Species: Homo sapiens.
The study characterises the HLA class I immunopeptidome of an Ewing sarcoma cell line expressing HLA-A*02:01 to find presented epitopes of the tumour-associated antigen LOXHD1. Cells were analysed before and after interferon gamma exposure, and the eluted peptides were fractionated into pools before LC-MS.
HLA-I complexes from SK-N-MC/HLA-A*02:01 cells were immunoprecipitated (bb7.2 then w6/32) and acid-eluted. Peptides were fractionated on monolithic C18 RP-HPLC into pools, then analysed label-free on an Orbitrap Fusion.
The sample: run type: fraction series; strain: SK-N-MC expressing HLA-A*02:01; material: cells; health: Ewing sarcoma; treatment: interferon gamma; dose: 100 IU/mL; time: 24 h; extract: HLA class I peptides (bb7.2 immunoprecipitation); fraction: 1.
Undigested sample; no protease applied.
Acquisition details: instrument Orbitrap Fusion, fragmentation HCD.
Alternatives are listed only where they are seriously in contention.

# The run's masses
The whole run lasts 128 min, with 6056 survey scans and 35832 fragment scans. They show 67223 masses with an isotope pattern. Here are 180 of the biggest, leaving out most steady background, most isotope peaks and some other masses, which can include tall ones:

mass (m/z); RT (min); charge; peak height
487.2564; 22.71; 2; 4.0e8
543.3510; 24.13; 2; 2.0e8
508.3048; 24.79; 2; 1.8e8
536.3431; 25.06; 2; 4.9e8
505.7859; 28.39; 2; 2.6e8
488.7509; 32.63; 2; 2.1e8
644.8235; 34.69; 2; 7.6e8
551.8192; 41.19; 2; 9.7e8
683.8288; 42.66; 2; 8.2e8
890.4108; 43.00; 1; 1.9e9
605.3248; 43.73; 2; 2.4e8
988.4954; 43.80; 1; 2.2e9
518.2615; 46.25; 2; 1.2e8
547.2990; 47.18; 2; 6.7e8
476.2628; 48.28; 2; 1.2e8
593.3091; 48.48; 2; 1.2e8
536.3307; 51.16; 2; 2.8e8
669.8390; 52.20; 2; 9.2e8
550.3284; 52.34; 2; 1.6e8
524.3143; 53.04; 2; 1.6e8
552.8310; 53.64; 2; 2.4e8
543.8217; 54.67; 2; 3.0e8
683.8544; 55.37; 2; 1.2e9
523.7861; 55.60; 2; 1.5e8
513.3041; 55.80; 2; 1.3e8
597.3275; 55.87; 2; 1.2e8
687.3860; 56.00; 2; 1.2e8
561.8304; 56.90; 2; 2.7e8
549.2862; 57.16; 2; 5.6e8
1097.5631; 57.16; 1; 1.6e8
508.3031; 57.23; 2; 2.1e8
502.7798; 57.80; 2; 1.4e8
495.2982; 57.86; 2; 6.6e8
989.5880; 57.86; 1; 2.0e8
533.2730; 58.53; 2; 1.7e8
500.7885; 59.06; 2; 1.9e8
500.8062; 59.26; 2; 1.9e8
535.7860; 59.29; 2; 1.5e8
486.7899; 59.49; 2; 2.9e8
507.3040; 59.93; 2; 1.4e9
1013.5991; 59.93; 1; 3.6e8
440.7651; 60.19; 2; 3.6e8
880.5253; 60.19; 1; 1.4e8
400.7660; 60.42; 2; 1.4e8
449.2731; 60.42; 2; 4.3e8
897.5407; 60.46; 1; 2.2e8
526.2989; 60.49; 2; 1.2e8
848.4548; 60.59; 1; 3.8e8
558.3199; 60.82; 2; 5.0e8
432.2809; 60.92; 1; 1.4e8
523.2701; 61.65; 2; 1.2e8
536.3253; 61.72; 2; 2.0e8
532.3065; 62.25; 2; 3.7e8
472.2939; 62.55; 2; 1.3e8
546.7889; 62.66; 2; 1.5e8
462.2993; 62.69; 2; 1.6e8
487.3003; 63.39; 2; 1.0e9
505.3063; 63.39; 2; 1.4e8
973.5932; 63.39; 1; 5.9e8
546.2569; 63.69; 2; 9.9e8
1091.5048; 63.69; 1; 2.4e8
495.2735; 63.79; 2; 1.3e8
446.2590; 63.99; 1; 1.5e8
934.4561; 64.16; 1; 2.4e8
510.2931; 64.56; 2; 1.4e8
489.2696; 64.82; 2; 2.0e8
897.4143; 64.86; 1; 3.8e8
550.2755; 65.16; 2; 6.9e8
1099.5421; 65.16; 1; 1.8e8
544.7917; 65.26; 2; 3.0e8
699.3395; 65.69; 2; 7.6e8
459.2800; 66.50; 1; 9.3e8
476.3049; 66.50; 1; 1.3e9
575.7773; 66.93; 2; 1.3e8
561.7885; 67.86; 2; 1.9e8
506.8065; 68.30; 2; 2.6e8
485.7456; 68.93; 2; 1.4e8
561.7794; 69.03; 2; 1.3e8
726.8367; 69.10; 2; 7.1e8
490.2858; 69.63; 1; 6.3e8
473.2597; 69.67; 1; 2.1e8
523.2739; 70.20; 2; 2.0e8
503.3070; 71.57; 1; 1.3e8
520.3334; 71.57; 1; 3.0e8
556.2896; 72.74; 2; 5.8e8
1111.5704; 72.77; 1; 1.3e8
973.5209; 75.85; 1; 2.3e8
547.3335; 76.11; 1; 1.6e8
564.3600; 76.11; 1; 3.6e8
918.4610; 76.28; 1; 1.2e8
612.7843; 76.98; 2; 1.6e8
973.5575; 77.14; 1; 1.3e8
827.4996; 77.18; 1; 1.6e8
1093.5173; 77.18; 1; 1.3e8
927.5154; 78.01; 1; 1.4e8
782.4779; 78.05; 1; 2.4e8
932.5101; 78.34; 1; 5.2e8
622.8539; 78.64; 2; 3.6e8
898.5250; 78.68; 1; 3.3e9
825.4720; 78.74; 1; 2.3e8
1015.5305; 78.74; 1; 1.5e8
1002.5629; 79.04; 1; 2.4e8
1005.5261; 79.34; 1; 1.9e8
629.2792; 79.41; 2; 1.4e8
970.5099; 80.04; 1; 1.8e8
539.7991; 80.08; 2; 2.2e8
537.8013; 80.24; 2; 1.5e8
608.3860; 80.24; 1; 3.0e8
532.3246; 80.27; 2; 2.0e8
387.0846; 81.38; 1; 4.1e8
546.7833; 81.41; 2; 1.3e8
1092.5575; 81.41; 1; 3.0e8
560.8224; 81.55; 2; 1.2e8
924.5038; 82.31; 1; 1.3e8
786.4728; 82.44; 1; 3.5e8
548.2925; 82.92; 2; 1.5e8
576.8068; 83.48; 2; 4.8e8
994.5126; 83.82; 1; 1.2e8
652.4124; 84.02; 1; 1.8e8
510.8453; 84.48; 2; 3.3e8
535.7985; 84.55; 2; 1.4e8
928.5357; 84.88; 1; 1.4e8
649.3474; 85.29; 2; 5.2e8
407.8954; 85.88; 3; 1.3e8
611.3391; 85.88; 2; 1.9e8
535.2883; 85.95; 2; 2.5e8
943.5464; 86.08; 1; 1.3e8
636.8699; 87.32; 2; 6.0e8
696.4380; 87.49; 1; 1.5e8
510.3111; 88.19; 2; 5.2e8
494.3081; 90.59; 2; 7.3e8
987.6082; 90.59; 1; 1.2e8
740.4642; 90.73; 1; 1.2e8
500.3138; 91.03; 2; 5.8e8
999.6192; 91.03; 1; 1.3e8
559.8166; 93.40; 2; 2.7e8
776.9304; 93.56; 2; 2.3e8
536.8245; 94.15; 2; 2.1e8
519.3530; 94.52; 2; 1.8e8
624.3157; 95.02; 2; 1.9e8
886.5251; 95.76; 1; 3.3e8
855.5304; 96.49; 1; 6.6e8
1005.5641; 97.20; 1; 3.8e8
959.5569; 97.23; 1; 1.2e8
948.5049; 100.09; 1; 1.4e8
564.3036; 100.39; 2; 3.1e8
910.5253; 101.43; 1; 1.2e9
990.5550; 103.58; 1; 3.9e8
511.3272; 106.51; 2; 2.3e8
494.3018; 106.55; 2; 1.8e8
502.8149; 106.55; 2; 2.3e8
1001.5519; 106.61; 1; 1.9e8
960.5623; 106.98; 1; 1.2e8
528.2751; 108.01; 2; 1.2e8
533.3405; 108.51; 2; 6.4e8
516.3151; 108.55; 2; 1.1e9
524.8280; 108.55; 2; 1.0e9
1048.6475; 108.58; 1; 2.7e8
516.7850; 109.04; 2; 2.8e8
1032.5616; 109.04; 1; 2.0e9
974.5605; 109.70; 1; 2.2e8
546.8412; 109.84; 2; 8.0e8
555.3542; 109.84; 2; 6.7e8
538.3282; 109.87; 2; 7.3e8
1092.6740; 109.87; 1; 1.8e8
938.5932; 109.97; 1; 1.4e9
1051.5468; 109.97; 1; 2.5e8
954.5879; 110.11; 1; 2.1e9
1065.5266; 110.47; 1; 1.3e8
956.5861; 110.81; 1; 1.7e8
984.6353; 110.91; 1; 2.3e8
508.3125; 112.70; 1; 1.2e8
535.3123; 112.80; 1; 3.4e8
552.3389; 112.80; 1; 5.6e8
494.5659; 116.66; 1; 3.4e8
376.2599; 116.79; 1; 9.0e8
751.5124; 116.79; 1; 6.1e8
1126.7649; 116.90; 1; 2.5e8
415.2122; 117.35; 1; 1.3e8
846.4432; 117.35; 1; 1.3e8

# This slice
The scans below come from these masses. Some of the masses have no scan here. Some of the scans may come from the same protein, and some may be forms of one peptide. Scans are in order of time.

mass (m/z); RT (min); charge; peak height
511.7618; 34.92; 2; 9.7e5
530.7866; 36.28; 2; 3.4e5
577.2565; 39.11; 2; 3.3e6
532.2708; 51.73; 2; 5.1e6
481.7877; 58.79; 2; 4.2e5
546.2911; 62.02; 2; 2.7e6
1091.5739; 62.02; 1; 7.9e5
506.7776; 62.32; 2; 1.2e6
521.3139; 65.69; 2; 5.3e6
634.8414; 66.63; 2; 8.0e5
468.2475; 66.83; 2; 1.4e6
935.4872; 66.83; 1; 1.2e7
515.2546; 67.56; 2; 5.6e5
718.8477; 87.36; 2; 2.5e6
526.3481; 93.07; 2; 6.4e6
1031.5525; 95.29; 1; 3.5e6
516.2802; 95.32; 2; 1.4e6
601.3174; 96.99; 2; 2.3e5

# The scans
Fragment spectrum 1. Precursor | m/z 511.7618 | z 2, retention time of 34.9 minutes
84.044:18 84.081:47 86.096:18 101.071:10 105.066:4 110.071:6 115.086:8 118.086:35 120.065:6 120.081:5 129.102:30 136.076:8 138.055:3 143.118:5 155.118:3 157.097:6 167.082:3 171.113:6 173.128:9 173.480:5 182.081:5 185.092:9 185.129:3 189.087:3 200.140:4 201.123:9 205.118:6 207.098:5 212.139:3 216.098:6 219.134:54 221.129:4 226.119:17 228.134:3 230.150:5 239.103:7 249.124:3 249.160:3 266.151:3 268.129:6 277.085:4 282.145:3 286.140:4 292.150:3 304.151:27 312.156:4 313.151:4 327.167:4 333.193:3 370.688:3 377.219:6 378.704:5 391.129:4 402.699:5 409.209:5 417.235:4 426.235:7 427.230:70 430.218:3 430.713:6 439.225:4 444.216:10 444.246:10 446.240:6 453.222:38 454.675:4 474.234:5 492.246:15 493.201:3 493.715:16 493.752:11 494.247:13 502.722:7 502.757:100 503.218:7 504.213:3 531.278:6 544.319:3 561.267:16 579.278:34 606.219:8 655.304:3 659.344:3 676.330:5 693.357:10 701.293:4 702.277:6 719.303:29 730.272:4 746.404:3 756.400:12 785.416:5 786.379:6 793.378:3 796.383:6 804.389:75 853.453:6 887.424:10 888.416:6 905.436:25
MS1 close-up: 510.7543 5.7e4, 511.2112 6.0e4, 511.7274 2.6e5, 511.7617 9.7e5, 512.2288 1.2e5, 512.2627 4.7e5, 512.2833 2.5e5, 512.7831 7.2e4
Candidate sequences: no peptide assigned
A peptide near this m/z would explain some peaks: SQM[Oxidation]ENLPST [z=2] - y1+ 120.065, y2+ 207.098, b2+ 216.098, y3+ 304.151, y4+ 417.235, y5+ 531.278, b5+ 606.219, b6+ 719.303

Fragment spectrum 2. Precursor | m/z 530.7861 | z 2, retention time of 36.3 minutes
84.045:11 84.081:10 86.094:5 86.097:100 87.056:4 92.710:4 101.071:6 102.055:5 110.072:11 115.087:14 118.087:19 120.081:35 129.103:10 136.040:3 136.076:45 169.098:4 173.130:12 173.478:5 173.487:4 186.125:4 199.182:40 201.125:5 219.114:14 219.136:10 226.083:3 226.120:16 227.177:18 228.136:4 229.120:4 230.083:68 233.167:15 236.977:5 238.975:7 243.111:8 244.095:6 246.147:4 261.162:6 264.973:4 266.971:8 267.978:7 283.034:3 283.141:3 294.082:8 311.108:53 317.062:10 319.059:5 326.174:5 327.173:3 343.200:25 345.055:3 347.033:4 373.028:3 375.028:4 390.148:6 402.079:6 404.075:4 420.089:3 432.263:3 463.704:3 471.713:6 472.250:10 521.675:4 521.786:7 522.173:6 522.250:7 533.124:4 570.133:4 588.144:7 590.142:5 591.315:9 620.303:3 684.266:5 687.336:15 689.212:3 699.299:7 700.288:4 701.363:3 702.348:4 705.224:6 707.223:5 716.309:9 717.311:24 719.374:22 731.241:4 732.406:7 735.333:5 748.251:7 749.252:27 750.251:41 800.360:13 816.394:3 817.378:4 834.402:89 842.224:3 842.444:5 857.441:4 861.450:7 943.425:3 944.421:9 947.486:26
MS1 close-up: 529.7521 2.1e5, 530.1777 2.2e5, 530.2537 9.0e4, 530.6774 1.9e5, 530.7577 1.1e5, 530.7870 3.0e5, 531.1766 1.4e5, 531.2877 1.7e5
Candidate sequences:
- ILDQSRETV 99%
From: Coiled-coil domain-containing protein 66 (CCDC66, A2RUB6)
Fragment annotation:
* 118.087 = y1+
* 219.136 = y2+
* 591.315 = y5+
* 719.374 = y6+
* 834.402 = y7+
* 947.486 = y8+
* 227.177 = b2+
* 842.444 = b7+
* 472.250 = b8++
* 201.125 = y2-H2O+
* 701.363 = y6-H2O+
* 702.348 = y6-NH3+
* 816.394 = y7-H2O+
* 817.378 = y7-NH3+
* 199.182 = a2+
* 521.786 = p-H2O++
* 84.045 = imm(E-H2O)
* 86.097 = imm(L/I)
* 101.071 = imm(Q)
* 102.055 = imm(E)

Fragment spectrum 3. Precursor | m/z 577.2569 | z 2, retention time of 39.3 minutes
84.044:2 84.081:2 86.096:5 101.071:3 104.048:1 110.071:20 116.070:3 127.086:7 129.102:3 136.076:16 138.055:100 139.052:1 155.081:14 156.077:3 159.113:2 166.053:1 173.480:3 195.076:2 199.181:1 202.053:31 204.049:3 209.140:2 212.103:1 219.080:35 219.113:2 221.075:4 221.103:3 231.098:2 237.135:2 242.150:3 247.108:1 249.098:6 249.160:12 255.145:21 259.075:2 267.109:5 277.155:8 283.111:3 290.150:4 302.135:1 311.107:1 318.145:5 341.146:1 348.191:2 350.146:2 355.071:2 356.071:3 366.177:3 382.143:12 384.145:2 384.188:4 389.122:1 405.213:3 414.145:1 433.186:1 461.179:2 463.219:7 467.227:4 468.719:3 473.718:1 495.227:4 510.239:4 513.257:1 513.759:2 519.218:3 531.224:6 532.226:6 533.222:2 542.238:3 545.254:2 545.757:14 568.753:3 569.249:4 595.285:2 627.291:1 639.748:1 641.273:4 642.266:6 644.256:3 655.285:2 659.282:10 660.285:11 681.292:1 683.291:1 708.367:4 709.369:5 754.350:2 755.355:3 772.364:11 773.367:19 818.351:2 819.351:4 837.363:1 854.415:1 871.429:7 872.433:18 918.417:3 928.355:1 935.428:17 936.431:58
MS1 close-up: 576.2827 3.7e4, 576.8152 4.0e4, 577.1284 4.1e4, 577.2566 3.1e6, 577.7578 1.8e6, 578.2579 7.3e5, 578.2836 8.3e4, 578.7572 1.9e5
Candidate sequences: unassigned

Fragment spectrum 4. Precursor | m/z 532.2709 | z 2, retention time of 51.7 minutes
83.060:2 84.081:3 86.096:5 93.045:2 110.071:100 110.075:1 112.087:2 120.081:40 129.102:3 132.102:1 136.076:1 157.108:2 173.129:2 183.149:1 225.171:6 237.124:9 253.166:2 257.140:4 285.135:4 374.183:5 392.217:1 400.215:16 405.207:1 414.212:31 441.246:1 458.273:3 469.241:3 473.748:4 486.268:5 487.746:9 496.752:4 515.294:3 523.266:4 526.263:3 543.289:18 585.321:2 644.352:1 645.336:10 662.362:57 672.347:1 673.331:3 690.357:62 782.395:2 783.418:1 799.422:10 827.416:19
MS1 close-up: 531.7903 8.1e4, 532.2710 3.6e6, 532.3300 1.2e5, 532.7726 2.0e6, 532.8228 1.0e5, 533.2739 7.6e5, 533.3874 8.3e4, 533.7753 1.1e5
Candidate sequences:
- RLSEGFHFA 99%
From: KICSTOR complex protein SZT2 (SZT2, Q5T011)
Fragment annotation:
* 237.124 = y2+
* 374.183 = y3+
* 486.268 = b4+
* 543.289 = b5+
* 690.357 = b6+
* 827.416 = b7+
* 414.212 = b7++
* 487.746 = b8++
* 253.166 = b2-NH3+
* 469.241 = b4-NH3+
* 526.263 = b5-NH3+
* 672.347 = b6-H2O+
* 673.331 = b6-NH3+
* 405.207 = b7-H2O++
* 458.273 = a4+
* 515.294 = a5+
* 662.362 = a6+
* 799.422 = a7+
* 523.266 = p-H2O++
* 257.140 = FH-CO internal
* 285.135 = FH internal
* 86.096 = imm(L/I)
* 110.071 = imm(H)
* 112.087 = imm(R-NH3)
* 120.081 = imm(F)

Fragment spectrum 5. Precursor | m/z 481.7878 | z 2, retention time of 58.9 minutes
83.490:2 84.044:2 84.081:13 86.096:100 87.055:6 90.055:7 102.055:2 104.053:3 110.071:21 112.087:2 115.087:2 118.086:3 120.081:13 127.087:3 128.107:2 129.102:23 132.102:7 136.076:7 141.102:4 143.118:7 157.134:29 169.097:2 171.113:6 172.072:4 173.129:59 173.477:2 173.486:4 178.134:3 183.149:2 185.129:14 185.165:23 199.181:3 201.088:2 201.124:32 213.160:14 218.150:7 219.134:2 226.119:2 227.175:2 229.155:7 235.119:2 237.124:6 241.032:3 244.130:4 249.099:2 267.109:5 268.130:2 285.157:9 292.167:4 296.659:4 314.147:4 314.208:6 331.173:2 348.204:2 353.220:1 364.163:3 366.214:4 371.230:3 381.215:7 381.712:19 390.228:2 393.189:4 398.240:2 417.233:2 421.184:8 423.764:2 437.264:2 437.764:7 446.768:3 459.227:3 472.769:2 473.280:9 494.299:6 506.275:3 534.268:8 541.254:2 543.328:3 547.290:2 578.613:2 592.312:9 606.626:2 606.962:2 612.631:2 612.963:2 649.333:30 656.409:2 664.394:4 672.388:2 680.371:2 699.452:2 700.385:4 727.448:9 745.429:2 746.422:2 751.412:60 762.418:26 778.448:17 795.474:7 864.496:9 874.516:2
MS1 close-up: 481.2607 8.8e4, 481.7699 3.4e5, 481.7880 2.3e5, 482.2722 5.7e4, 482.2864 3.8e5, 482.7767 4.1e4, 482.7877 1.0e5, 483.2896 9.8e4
Candidate sequences:
- ALNGLLYKA 95%
From: Putative ribosome-binding factor A, mitochondrial (RBFA, Q8N0V3)
Fragment annotation:
* 90.055 = y1+
* 218.150 = y2+
* 381.215 = y3+
* 494.299 = y4+
* 778.448 = y7+
* 185.129 = b2+
* 745.429 = b7+
* 437.264 = b8++
* 201.124 = y2-NH3+
* 157.134 = a2+
* 285.157 = LNG internal
* 398.240 = LNGL internal
* 84.081 = imm(K-NH3)
* 86.096 = imm(L/I)
* 87.055 = imm(N)
* 136.076 = imm(Y)
Another precursor seems to contribute: SLLGPEHPL [z=2] - y1+ 132.102, y2+ 229.155, b3+ 314.208, y3+ 366.214, b4+ 371.230, y5+ 592.312, y6+ 649.333, y7+ 762.418

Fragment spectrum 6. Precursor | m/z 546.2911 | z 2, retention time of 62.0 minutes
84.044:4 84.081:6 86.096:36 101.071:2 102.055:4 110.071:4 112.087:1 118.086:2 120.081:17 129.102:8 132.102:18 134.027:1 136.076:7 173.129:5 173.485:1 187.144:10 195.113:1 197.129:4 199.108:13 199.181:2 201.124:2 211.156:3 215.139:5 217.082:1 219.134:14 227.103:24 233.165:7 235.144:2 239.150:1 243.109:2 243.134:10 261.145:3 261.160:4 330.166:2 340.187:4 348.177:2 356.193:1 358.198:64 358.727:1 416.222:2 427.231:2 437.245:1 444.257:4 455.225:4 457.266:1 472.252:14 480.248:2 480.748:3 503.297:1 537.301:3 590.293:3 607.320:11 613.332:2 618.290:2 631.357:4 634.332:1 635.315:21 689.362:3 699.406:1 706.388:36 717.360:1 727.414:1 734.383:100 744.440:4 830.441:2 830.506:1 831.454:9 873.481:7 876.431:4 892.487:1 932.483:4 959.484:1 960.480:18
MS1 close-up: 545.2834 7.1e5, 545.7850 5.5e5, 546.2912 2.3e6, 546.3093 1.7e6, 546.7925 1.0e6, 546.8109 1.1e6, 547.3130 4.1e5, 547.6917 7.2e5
Candidate sequences:
- RVSEYVPEI 98%
From: Cysteine--tRNA ligase, cytoplasmic (CARS1, P49589)
Fragment annotation:
* 132.102 = y1+
* 261.145 = y2+
* 358.198 = y3+
* 457.266 = y4+
* 472.252 = b4+
* 635.315 = b5+
* 734.383 = b6+
* 416.222 = b7++
* 960.480 = b8+
* 480.748 = b8++
* 243.134 = y2-H2O+
* 340.187 = y3-H2O+
* 239.150 = b2-NH3+
* 455.225 = b4-NH3+
* 618.290 = b5-NH3+
* 717.360 = b6-NH3+
* 444.257 = a4+
* 607.320 = a5+
* 706.388 = a6+
* 932.483 = a8+
* 197.129 = VP internal
* 199.108 = PE-CO internal
* 217.082 = SE internal
* 227.103 = PE internal
* 84.044 = imm(E-H2O)
* 86.096 = imm(L/I)
* 102.055 = imm(E)
* 112.087 = imm(R-NH3)
* 136.076 = imm(Y)

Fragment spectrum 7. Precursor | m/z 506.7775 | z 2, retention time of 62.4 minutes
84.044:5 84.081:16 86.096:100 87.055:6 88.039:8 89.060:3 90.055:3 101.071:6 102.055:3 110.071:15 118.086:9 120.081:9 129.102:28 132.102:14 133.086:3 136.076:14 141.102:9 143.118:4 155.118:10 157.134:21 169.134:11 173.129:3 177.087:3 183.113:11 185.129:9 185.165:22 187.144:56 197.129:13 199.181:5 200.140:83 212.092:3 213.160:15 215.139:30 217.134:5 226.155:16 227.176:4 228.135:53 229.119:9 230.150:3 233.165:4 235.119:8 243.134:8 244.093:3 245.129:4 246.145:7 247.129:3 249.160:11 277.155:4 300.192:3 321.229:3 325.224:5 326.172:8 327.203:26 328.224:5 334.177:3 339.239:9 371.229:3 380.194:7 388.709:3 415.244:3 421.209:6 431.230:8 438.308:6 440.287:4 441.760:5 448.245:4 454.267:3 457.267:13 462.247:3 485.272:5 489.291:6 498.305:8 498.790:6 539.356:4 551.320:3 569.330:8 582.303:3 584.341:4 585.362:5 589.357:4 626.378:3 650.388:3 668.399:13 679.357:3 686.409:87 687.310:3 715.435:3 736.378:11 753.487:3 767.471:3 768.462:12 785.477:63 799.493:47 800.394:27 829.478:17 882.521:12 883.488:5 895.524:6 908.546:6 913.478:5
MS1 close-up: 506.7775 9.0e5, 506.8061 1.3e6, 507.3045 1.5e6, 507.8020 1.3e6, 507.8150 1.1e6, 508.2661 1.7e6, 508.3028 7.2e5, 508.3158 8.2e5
Candidate sequences:
- VLLEHPFSA 98%
From: Coiled-coil domain-containing protein 66 (CCDC66, A2RUB6)
Fragment annotation:
* 90.055 = y1+
* 177.087 = y2+
* 421.209 = y4+
* 687.310 = y6+
* 800.394 = y7+
* 913.478 = y8+
* 213.160 = b2+
* 185.165 = a2+
* 84.044 = imm(E-H2O)
* 86.096 = imm(L/I)
* 102.055 = imm(E)
* 110.071 = imm(H)
* 120.081 = imm(F)
Another precursor seems to contribute: TLLTKPVEI [z=2] - y1+ 132.102, b2+ 215.139, b3+ 328.224, y4+ 457.267, y5+ 585.362, y6+ 686.409, b7+ 753.487, y7+ 799.493

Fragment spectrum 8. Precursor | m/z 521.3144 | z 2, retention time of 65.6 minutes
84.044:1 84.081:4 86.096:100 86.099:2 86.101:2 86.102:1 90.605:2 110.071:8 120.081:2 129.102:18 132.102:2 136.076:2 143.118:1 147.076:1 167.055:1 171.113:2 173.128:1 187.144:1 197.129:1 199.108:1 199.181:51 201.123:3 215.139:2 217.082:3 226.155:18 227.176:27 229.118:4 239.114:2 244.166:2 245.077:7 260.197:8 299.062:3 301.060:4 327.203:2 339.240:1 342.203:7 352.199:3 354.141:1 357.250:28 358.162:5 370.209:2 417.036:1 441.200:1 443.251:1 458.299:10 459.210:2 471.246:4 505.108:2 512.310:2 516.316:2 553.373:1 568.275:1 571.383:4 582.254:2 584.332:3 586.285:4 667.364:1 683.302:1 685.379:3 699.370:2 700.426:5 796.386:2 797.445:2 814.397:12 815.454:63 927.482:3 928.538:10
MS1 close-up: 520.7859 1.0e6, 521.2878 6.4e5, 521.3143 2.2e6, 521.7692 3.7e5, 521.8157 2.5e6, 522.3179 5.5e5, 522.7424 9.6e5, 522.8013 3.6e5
Candidate sequences:
- IIDEITPKL 99%
From: Fatty acyl-CoA reductase 2 (FAR2, Q96K12)
Fragment annotation:
* 132.102 = y1+
* 260.197 = y2+
* 357.250 = y3+
* 458.299 = y4+
* 571.383 = y5+
* 700.426 = y6+
* 815.454 = y7+
* 928.538 = y8+
* 227.176 = b2+
* 342.203 = b3+
* 471.246 = b4+
* 584.332 = b5+
* 685.379 = b6+
* 339.240 = y3-H2O+
* 553.373 = y5-H2O+
* 797.445 = y7-H2O+
* 667.364 = b6-H2O+
* 199.181 = a2+
* 443.251 = a4+
* 512.310 = p-H2O++
* 171.113 = TP-CO internal
* 187.144 = IT-CO internal
* 197.129 = IT-H2O internal
* 199.108 = TP internal
* 201.123 = ID-CO internal
* 215.139 = IT internal
* 217.082 = DE-CO internal
* 226.155 = PK internal
* 229.118 = ID internal
* 245.077 = DE internal
* 327.203 = TPK internal
* 358.162 = IDE internal
* 459.210 = DEIT internal
* 84.044 = imm(E-H2O)
* 84.081 = imm(K-NH3)
* 86.096 = imm(L/I)
Another precursor seems to contribute: ILDISEHTL [z=2] - y3+ 370.209, y5+ 586.285, y6+ 699.370, y7+ 814.397, y8+ 927.482

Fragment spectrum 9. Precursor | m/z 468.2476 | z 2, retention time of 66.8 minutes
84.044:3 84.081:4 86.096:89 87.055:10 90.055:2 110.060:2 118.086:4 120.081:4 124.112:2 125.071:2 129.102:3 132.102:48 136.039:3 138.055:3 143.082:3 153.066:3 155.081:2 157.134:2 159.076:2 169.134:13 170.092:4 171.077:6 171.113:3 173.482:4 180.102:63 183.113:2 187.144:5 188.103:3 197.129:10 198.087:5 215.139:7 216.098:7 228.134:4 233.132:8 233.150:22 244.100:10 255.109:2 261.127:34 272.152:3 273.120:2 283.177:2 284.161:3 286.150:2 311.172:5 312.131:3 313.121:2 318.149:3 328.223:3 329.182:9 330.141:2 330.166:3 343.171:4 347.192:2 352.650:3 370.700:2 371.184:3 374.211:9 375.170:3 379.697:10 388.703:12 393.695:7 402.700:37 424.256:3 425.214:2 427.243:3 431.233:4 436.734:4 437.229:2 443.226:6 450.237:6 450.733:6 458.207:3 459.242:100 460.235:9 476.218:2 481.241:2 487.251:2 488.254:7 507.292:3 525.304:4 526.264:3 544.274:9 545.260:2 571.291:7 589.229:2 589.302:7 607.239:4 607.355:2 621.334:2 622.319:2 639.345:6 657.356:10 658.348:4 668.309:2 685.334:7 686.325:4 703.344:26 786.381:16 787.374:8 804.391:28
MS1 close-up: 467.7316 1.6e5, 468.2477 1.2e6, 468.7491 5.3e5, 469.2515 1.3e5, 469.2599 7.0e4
Candidate sequences:
- LM[Oxidation]LGGTNTL 99%
From: Inositol-3-phosphate synthase 1 (ISYNA1, Q9NPH2)
Fragment annotation:
* 132.102 = y1+
* 233.150 = y2+
* 347.192 = y3+
* 261.127 = b2+
* 374.211 = b3+
* 431.233 = b4+
* 488.254 = b5+
* 589.302 = b6+
* 703.344 = b7+
* 804.391 = b8+
* 215.139 = y2-H2O+
* 329.182 = y3-H2O+
* 330.166 = y3-NH3+
* 487.251 = y5-H2O+
* 544.274 = y6-H2O+
* 545.260 = y6-NH3+
* 657.356 = y7-H2O+
* 197.129 = b2-CH4SO+
* 424.256 = b5-CH4SO+
* 525.304 = b6-CH4SO+
* 571.291 = b6-H2O+
* 639.345 = b7-CH4SO+
* 685.334 = b7-H2O+
* 786.381 = b8-H2O+
* 233.132 = a2+
* 459.242 = p-H2O++
* 159.076 = GT internal
* 171.113 = LG internal
* 188.103 = TN-CO internal
* 198.087 = TN-H2O internal
* 216.098 = TN internal
* 228.134 = LGG internal
* 255.109 = GTN-H2O internal
* 273.120 = GTN internal
* 318.149 = M[Oxidation]LG internal
* 330.141 = GGTN internal
* 375.170 = M[Oxidation]LGG internal
* 86.096 = imm(L/I)
* 87.055 = imm(N)

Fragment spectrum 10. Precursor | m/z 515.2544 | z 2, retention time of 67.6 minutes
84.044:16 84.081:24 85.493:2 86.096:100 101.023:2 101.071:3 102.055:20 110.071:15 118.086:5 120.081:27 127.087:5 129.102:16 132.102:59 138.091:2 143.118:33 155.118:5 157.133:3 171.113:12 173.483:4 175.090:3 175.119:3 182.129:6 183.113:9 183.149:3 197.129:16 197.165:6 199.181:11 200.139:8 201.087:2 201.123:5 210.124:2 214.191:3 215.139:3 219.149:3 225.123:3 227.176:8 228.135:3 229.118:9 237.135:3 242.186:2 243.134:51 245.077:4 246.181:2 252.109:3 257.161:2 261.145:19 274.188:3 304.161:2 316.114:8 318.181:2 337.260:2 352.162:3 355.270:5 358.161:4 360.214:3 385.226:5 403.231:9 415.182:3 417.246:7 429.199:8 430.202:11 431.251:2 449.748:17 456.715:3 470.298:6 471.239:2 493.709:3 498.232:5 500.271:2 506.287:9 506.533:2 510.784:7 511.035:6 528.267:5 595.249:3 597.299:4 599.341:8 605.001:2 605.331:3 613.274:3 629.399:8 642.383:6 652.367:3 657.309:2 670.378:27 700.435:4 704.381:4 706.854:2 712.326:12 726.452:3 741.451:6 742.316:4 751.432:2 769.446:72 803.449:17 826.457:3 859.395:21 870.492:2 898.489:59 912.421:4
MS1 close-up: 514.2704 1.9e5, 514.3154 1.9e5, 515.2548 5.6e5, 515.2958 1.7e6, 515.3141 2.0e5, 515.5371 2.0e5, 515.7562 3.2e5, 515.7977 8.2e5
Candidate sequences: no reliable match

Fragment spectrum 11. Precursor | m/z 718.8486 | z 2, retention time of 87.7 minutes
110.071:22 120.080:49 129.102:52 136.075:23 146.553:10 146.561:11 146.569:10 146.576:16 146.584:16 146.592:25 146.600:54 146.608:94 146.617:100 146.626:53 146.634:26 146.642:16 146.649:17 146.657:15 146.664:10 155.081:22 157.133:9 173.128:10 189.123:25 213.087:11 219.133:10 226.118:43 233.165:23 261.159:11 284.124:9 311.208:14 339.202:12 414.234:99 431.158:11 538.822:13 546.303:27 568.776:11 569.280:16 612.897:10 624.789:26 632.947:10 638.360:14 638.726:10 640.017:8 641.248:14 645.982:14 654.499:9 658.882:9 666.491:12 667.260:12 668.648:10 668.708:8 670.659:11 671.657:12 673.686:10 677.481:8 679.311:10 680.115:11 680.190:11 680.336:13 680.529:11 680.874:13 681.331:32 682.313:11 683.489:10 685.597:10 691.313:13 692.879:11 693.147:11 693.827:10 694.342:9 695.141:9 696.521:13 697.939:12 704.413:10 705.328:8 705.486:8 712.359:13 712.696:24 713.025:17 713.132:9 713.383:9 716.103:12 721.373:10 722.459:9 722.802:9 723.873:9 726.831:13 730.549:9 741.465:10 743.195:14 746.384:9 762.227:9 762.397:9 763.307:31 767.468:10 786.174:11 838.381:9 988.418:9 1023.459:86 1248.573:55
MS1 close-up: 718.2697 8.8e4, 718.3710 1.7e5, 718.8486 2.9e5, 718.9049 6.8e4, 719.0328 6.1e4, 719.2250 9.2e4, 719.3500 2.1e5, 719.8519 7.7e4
Candidate sequences: unknown

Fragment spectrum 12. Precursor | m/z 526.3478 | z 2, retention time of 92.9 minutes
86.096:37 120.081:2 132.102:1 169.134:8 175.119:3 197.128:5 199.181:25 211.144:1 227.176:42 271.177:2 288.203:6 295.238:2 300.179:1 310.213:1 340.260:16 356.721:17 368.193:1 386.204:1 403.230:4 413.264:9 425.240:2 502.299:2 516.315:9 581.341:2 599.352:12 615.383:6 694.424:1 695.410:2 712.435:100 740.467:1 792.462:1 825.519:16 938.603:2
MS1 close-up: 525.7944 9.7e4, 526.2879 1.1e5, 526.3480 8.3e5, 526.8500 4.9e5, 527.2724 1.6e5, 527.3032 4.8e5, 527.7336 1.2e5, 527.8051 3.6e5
Candidate sequences:
- ILIPVLDRI 99%
From: Stomatin-like protein 2, mitochondrial (STOML2, Q9UJZ1)
Fragment annotation:
* 132.102 = y1+
* 288.203 = y2+
* 403.230 = y3+
* 516.315 = y4+
* 615.383 = y5+
* 712.435 = y6+
* 356.721 = y6++
* 825.519 = y7+
* 413.264 = y7++
* 938.603 = y8+
* 227.176 = b2+
* 340.260 = b3+
* 271.177 = y2-NH3+
* 386.204 = y3-NH3+
* 694.424 = y6-H2O+
* 695.410 = y6-NH3+
* 199.181 = a2+
* 169.134 = PV-CO internal
* 197.128 = PV internal
* 211.144 = IP internal
* 310.213 = IPV internal
* 425.240 = PVLD internal
* 581.341 = PVLDR internal
* 86.096 = imm(L/I)

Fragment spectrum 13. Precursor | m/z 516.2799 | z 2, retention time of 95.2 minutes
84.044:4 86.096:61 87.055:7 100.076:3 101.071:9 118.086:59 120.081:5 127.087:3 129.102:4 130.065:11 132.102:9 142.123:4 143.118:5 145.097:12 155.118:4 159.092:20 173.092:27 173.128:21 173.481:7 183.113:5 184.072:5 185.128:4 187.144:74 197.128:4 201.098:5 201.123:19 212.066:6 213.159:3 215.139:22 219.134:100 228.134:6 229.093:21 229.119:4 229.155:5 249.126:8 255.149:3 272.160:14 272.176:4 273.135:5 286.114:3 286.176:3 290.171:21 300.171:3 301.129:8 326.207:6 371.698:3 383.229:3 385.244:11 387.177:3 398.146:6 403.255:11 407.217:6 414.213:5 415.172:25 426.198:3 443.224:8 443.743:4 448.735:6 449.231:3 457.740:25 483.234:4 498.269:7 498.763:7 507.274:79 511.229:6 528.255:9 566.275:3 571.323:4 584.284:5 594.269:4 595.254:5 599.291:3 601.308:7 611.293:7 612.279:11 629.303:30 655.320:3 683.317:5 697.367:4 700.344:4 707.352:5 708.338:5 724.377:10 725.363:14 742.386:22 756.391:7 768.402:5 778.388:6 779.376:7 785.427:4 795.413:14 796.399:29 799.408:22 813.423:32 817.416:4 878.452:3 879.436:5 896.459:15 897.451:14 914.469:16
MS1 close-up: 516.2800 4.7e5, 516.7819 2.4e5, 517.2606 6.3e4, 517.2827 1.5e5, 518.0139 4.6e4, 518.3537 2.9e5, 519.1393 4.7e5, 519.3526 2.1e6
Candidate sequences:
- TLNNWLATV 99%
From: Mitochondrial import receptor subunit TOM40 homolog (TOMM40, O96008)
Fragment annotation:
* 118.086 = y1+
* 219.134 = y2+
* 290.171 = y3+
* 403.255 = y4+
* 817.416 = y7+
* 215.139 = b2+
* 443.224 = b4+
* 629.303 = b5+
* 742.386 = b6+
* 813.423 = b7+
* 914.469 = b8+
* 100.076 = y1-H2O+
* 201.123 = y2-H2O+
* 272.160 = y3-H2O+
* 385.244 = y4-H2O+
* 571.323 = y5-H2O+
* 799.408 = y7-H2O+
* 197.128 = b2-H2O+
* 426.198 = b4-NH3+
* 611.293 = b5-H2O+
* 612.279 = b5-NH3+
* 724.377 = b6-H2O+
* 725.363 = b6-NH3+
* 795.413 = b7-H2O+
* 796.399 = b7-NH3+
* 896.459 = b8-H2O+
* 897.451 = b8-NH3+
* 187.144 = a2+
* 601.308 = a5+
* 785.427 = a7+
* 507.274 = p-H2O++
* 145.097 = AT-CO internal
* 173.092 = AT internal
* 185.128 = LA internal
* 201.098 = NN-CO internal
* 228.134 = LN internal
* 229.093 = NN internal
* 272.176 = WL-CO internal
* 273.135 = NW-CO internal
* 286.176 = LAT internal
* 300.171 = WL internal
* 301.129 = NW internal
* 414.213 = NWL internal
* 415.172 = NNW internal
* 528.255 = LNNW internal
* 86.096 = imm(L/I)
* 87.055 = imm(N)
* 159.092 = imm(W)

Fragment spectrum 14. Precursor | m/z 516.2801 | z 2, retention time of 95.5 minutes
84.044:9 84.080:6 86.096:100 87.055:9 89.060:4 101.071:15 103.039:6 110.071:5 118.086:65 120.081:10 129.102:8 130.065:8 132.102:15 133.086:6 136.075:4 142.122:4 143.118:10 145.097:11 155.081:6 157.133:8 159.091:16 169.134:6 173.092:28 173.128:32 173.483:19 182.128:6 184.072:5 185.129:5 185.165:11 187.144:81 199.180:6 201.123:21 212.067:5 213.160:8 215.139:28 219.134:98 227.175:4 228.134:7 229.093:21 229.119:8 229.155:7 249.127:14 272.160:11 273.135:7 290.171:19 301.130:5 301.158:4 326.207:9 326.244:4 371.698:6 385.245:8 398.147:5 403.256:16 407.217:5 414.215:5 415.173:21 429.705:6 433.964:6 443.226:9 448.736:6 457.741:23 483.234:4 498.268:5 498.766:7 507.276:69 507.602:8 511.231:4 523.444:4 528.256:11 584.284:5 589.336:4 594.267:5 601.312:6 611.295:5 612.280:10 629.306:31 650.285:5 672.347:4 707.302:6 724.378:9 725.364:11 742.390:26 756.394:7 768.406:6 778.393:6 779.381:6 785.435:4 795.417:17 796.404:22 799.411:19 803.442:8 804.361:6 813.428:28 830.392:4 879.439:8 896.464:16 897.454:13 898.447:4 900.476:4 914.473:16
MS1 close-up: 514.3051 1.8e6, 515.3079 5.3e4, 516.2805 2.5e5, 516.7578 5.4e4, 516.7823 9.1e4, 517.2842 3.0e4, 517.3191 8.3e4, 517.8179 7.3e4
Same precursor as scan 13 and at about the same time. Recurring here: scan 13's b5+, b6+, b7+, b8+, y1+, y2+, y3+ and y4+.
Candidate sequences:
- TLNNWLATV 99%
From: Mitochondrial import receptor subunit TOM40 homolog (TOMM40, O96008)
Fragment annotation:
* 118.086 = y1+
* 219.134 = y2+
* 290.171 = y3+
* 403.256 = y4+
* 589.336 = y5+
* 215.139 = b2+
* 443.226 = b4+
* 629.306 = b5+
* 742.390 = b6+
* 813.428 = b7+
* 914.473 = b8+
* 201.123 = y2-H2O+
* 272.160 = y3-H2O+
* 385.245 = y4-H2O+
* 799.411 = y7-H2O+
* 611.295 = b5-H2O+
* 612.280 = b5-NH3+
* 724.378 = b6-H2O+
* 725.364 = b6-NH3+
* 795.417 = b7-H2O+
* 796.404 = b7-NH3+
* 896.464 = b8-H2O+
* 897.454 = b8-NH3+
* 187.144 = a2+
* 601.312 = a5+
* 785.435 = a7+
* 507.276 = p-H2O++
* 145.097 = AT-CO internal
* 155.081 = AT-H2O internal
* 157.133 = LA-CO internal
* 173.092 = AT internal
* 185.129 = LA internal
* 228.134 = LN internal
* 229.093 = NN internal
* 273.135 = NW-CO internal
* 301.130 = NW internal
* 414.215 = NWL internal
* 415.173 = NNW internal
* 528.256 = LNNW internal
* 86.096 = imm(L/I)
* 87.055 = imm(N)
* 159.091 = imm(W)

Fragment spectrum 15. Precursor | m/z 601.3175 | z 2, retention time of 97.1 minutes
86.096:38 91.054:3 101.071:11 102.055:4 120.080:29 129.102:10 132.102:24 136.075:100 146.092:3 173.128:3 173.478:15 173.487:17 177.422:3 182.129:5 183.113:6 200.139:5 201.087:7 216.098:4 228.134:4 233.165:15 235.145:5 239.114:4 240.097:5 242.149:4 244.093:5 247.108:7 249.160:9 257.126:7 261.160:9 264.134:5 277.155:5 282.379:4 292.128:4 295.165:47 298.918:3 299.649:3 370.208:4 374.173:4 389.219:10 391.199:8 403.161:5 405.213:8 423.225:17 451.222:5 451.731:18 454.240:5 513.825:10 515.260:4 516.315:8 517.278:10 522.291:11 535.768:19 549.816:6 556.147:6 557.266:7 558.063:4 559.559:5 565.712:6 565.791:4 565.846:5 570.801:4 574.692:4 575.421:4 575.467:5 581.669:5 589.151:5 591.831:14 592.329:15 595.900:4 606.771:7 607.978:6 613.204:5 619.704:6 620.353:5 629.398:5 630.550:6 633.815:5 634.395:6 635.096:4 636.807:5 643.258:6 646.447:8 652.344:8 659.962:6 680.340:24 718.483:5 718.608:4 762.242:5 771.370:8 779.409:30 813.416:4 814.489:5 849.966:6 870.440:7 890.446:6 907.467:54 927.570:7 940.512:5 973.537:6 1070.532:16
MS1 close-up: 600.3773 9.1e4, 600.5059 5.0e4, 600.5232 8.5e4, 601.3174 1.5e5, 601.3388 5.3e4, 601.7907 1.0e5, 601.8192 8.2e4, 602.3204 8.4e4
Candidate sequences:
- FLQQYVQYL 99%
From: KICSTOR complex protein SZT2 (SZT2, Q5T011)
Fragment annotation:
* 132.102 = y1+
* 295.165 = y2+
* 423.225 = y3+
* 522.291 = y4+
* 813.416 = y6+
* 261.160 = b2+
* 389.219 = b3+
* 517.278 = b4+
* 680.340 = b5+
* 779.409 = b6+
* 907.467 = b7+
* 1070.532 = b8+
* 277.155 = y2-H2O+
* 405.213 = y3-H2O+
* 890.446 = b7-NH3+
* 233.165 = a2+
* 652.344 = a5+
* 200.139 = VQ-CO internal
* 228.134 = VQ internal
* 242.149 = LQ internal
* 257.126 = QQ internal
* 264.134 = QY-CO internal
* 292.128 = QY internal
* 370.208 = LQQ internal
* 391.199 = QYV internal
* 86.096 = imm(L/I)
* 101.071 = imm(Q)
* 120.080 = imm(F)
* 136.075 = imm(Y)

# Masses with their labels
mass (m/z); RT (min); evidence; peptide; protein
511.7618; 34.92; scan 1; unassigned; -
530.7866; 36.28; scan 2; ILDQSRETV; CCDC66
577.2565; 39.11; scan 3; unassigned; -
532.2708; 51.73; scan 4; RLSEGFHFA; SZT2
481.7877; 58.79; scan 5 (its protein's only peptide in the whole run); ALNGLLYKA; RBFA (rests on one peptide)
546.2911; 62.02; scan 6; RVSEYVPEI; CARS1
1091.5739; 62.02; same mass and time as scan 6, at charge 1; RVSEYVPEI; CARS1
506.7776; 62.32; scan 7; VLLEHPFSA; CCDC66
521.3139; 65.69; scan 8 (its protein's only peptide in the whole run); IIDEITPKL; FAR2 (rests on one peptide)
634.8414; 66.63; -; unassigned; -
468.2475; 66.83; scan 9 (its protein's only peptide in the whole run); LM[Oxidation]LGGTNTL; ISYNA1 (rests on one peptide)
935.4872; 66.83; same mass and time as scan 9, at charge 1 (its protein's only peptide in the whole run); LM[Oxidation]LGGTNTL; ISYNA1 (rests on one peptide)
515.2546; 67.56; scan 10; unassigned; -
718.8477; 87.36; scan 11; unassigned; -
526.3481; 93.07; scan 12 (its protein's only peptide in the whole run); ILIPVLDRI; STOML2 (rests on one peptide)
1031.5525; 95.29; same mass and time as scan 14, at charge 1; TLNNWLATV; TOMM40
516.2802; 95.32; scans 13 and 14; TLNNWLATV; TOMM40
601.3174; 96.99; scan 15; FLQQYVQYL; SZT2

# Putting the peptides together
- Scans 2 and 7: 2 peptides of Coiled-coil domain-containing protein 66 (CCDC66, A2RUB6). These scans cover residues 307-323 of its 948 residues.
- Scans 4 and 15: 2 peptides of KICSTOR complex protein SZT2 (SZT2, Q5T011). These scans cover residues 826-834 and 2916-2924 of its 3432 residues.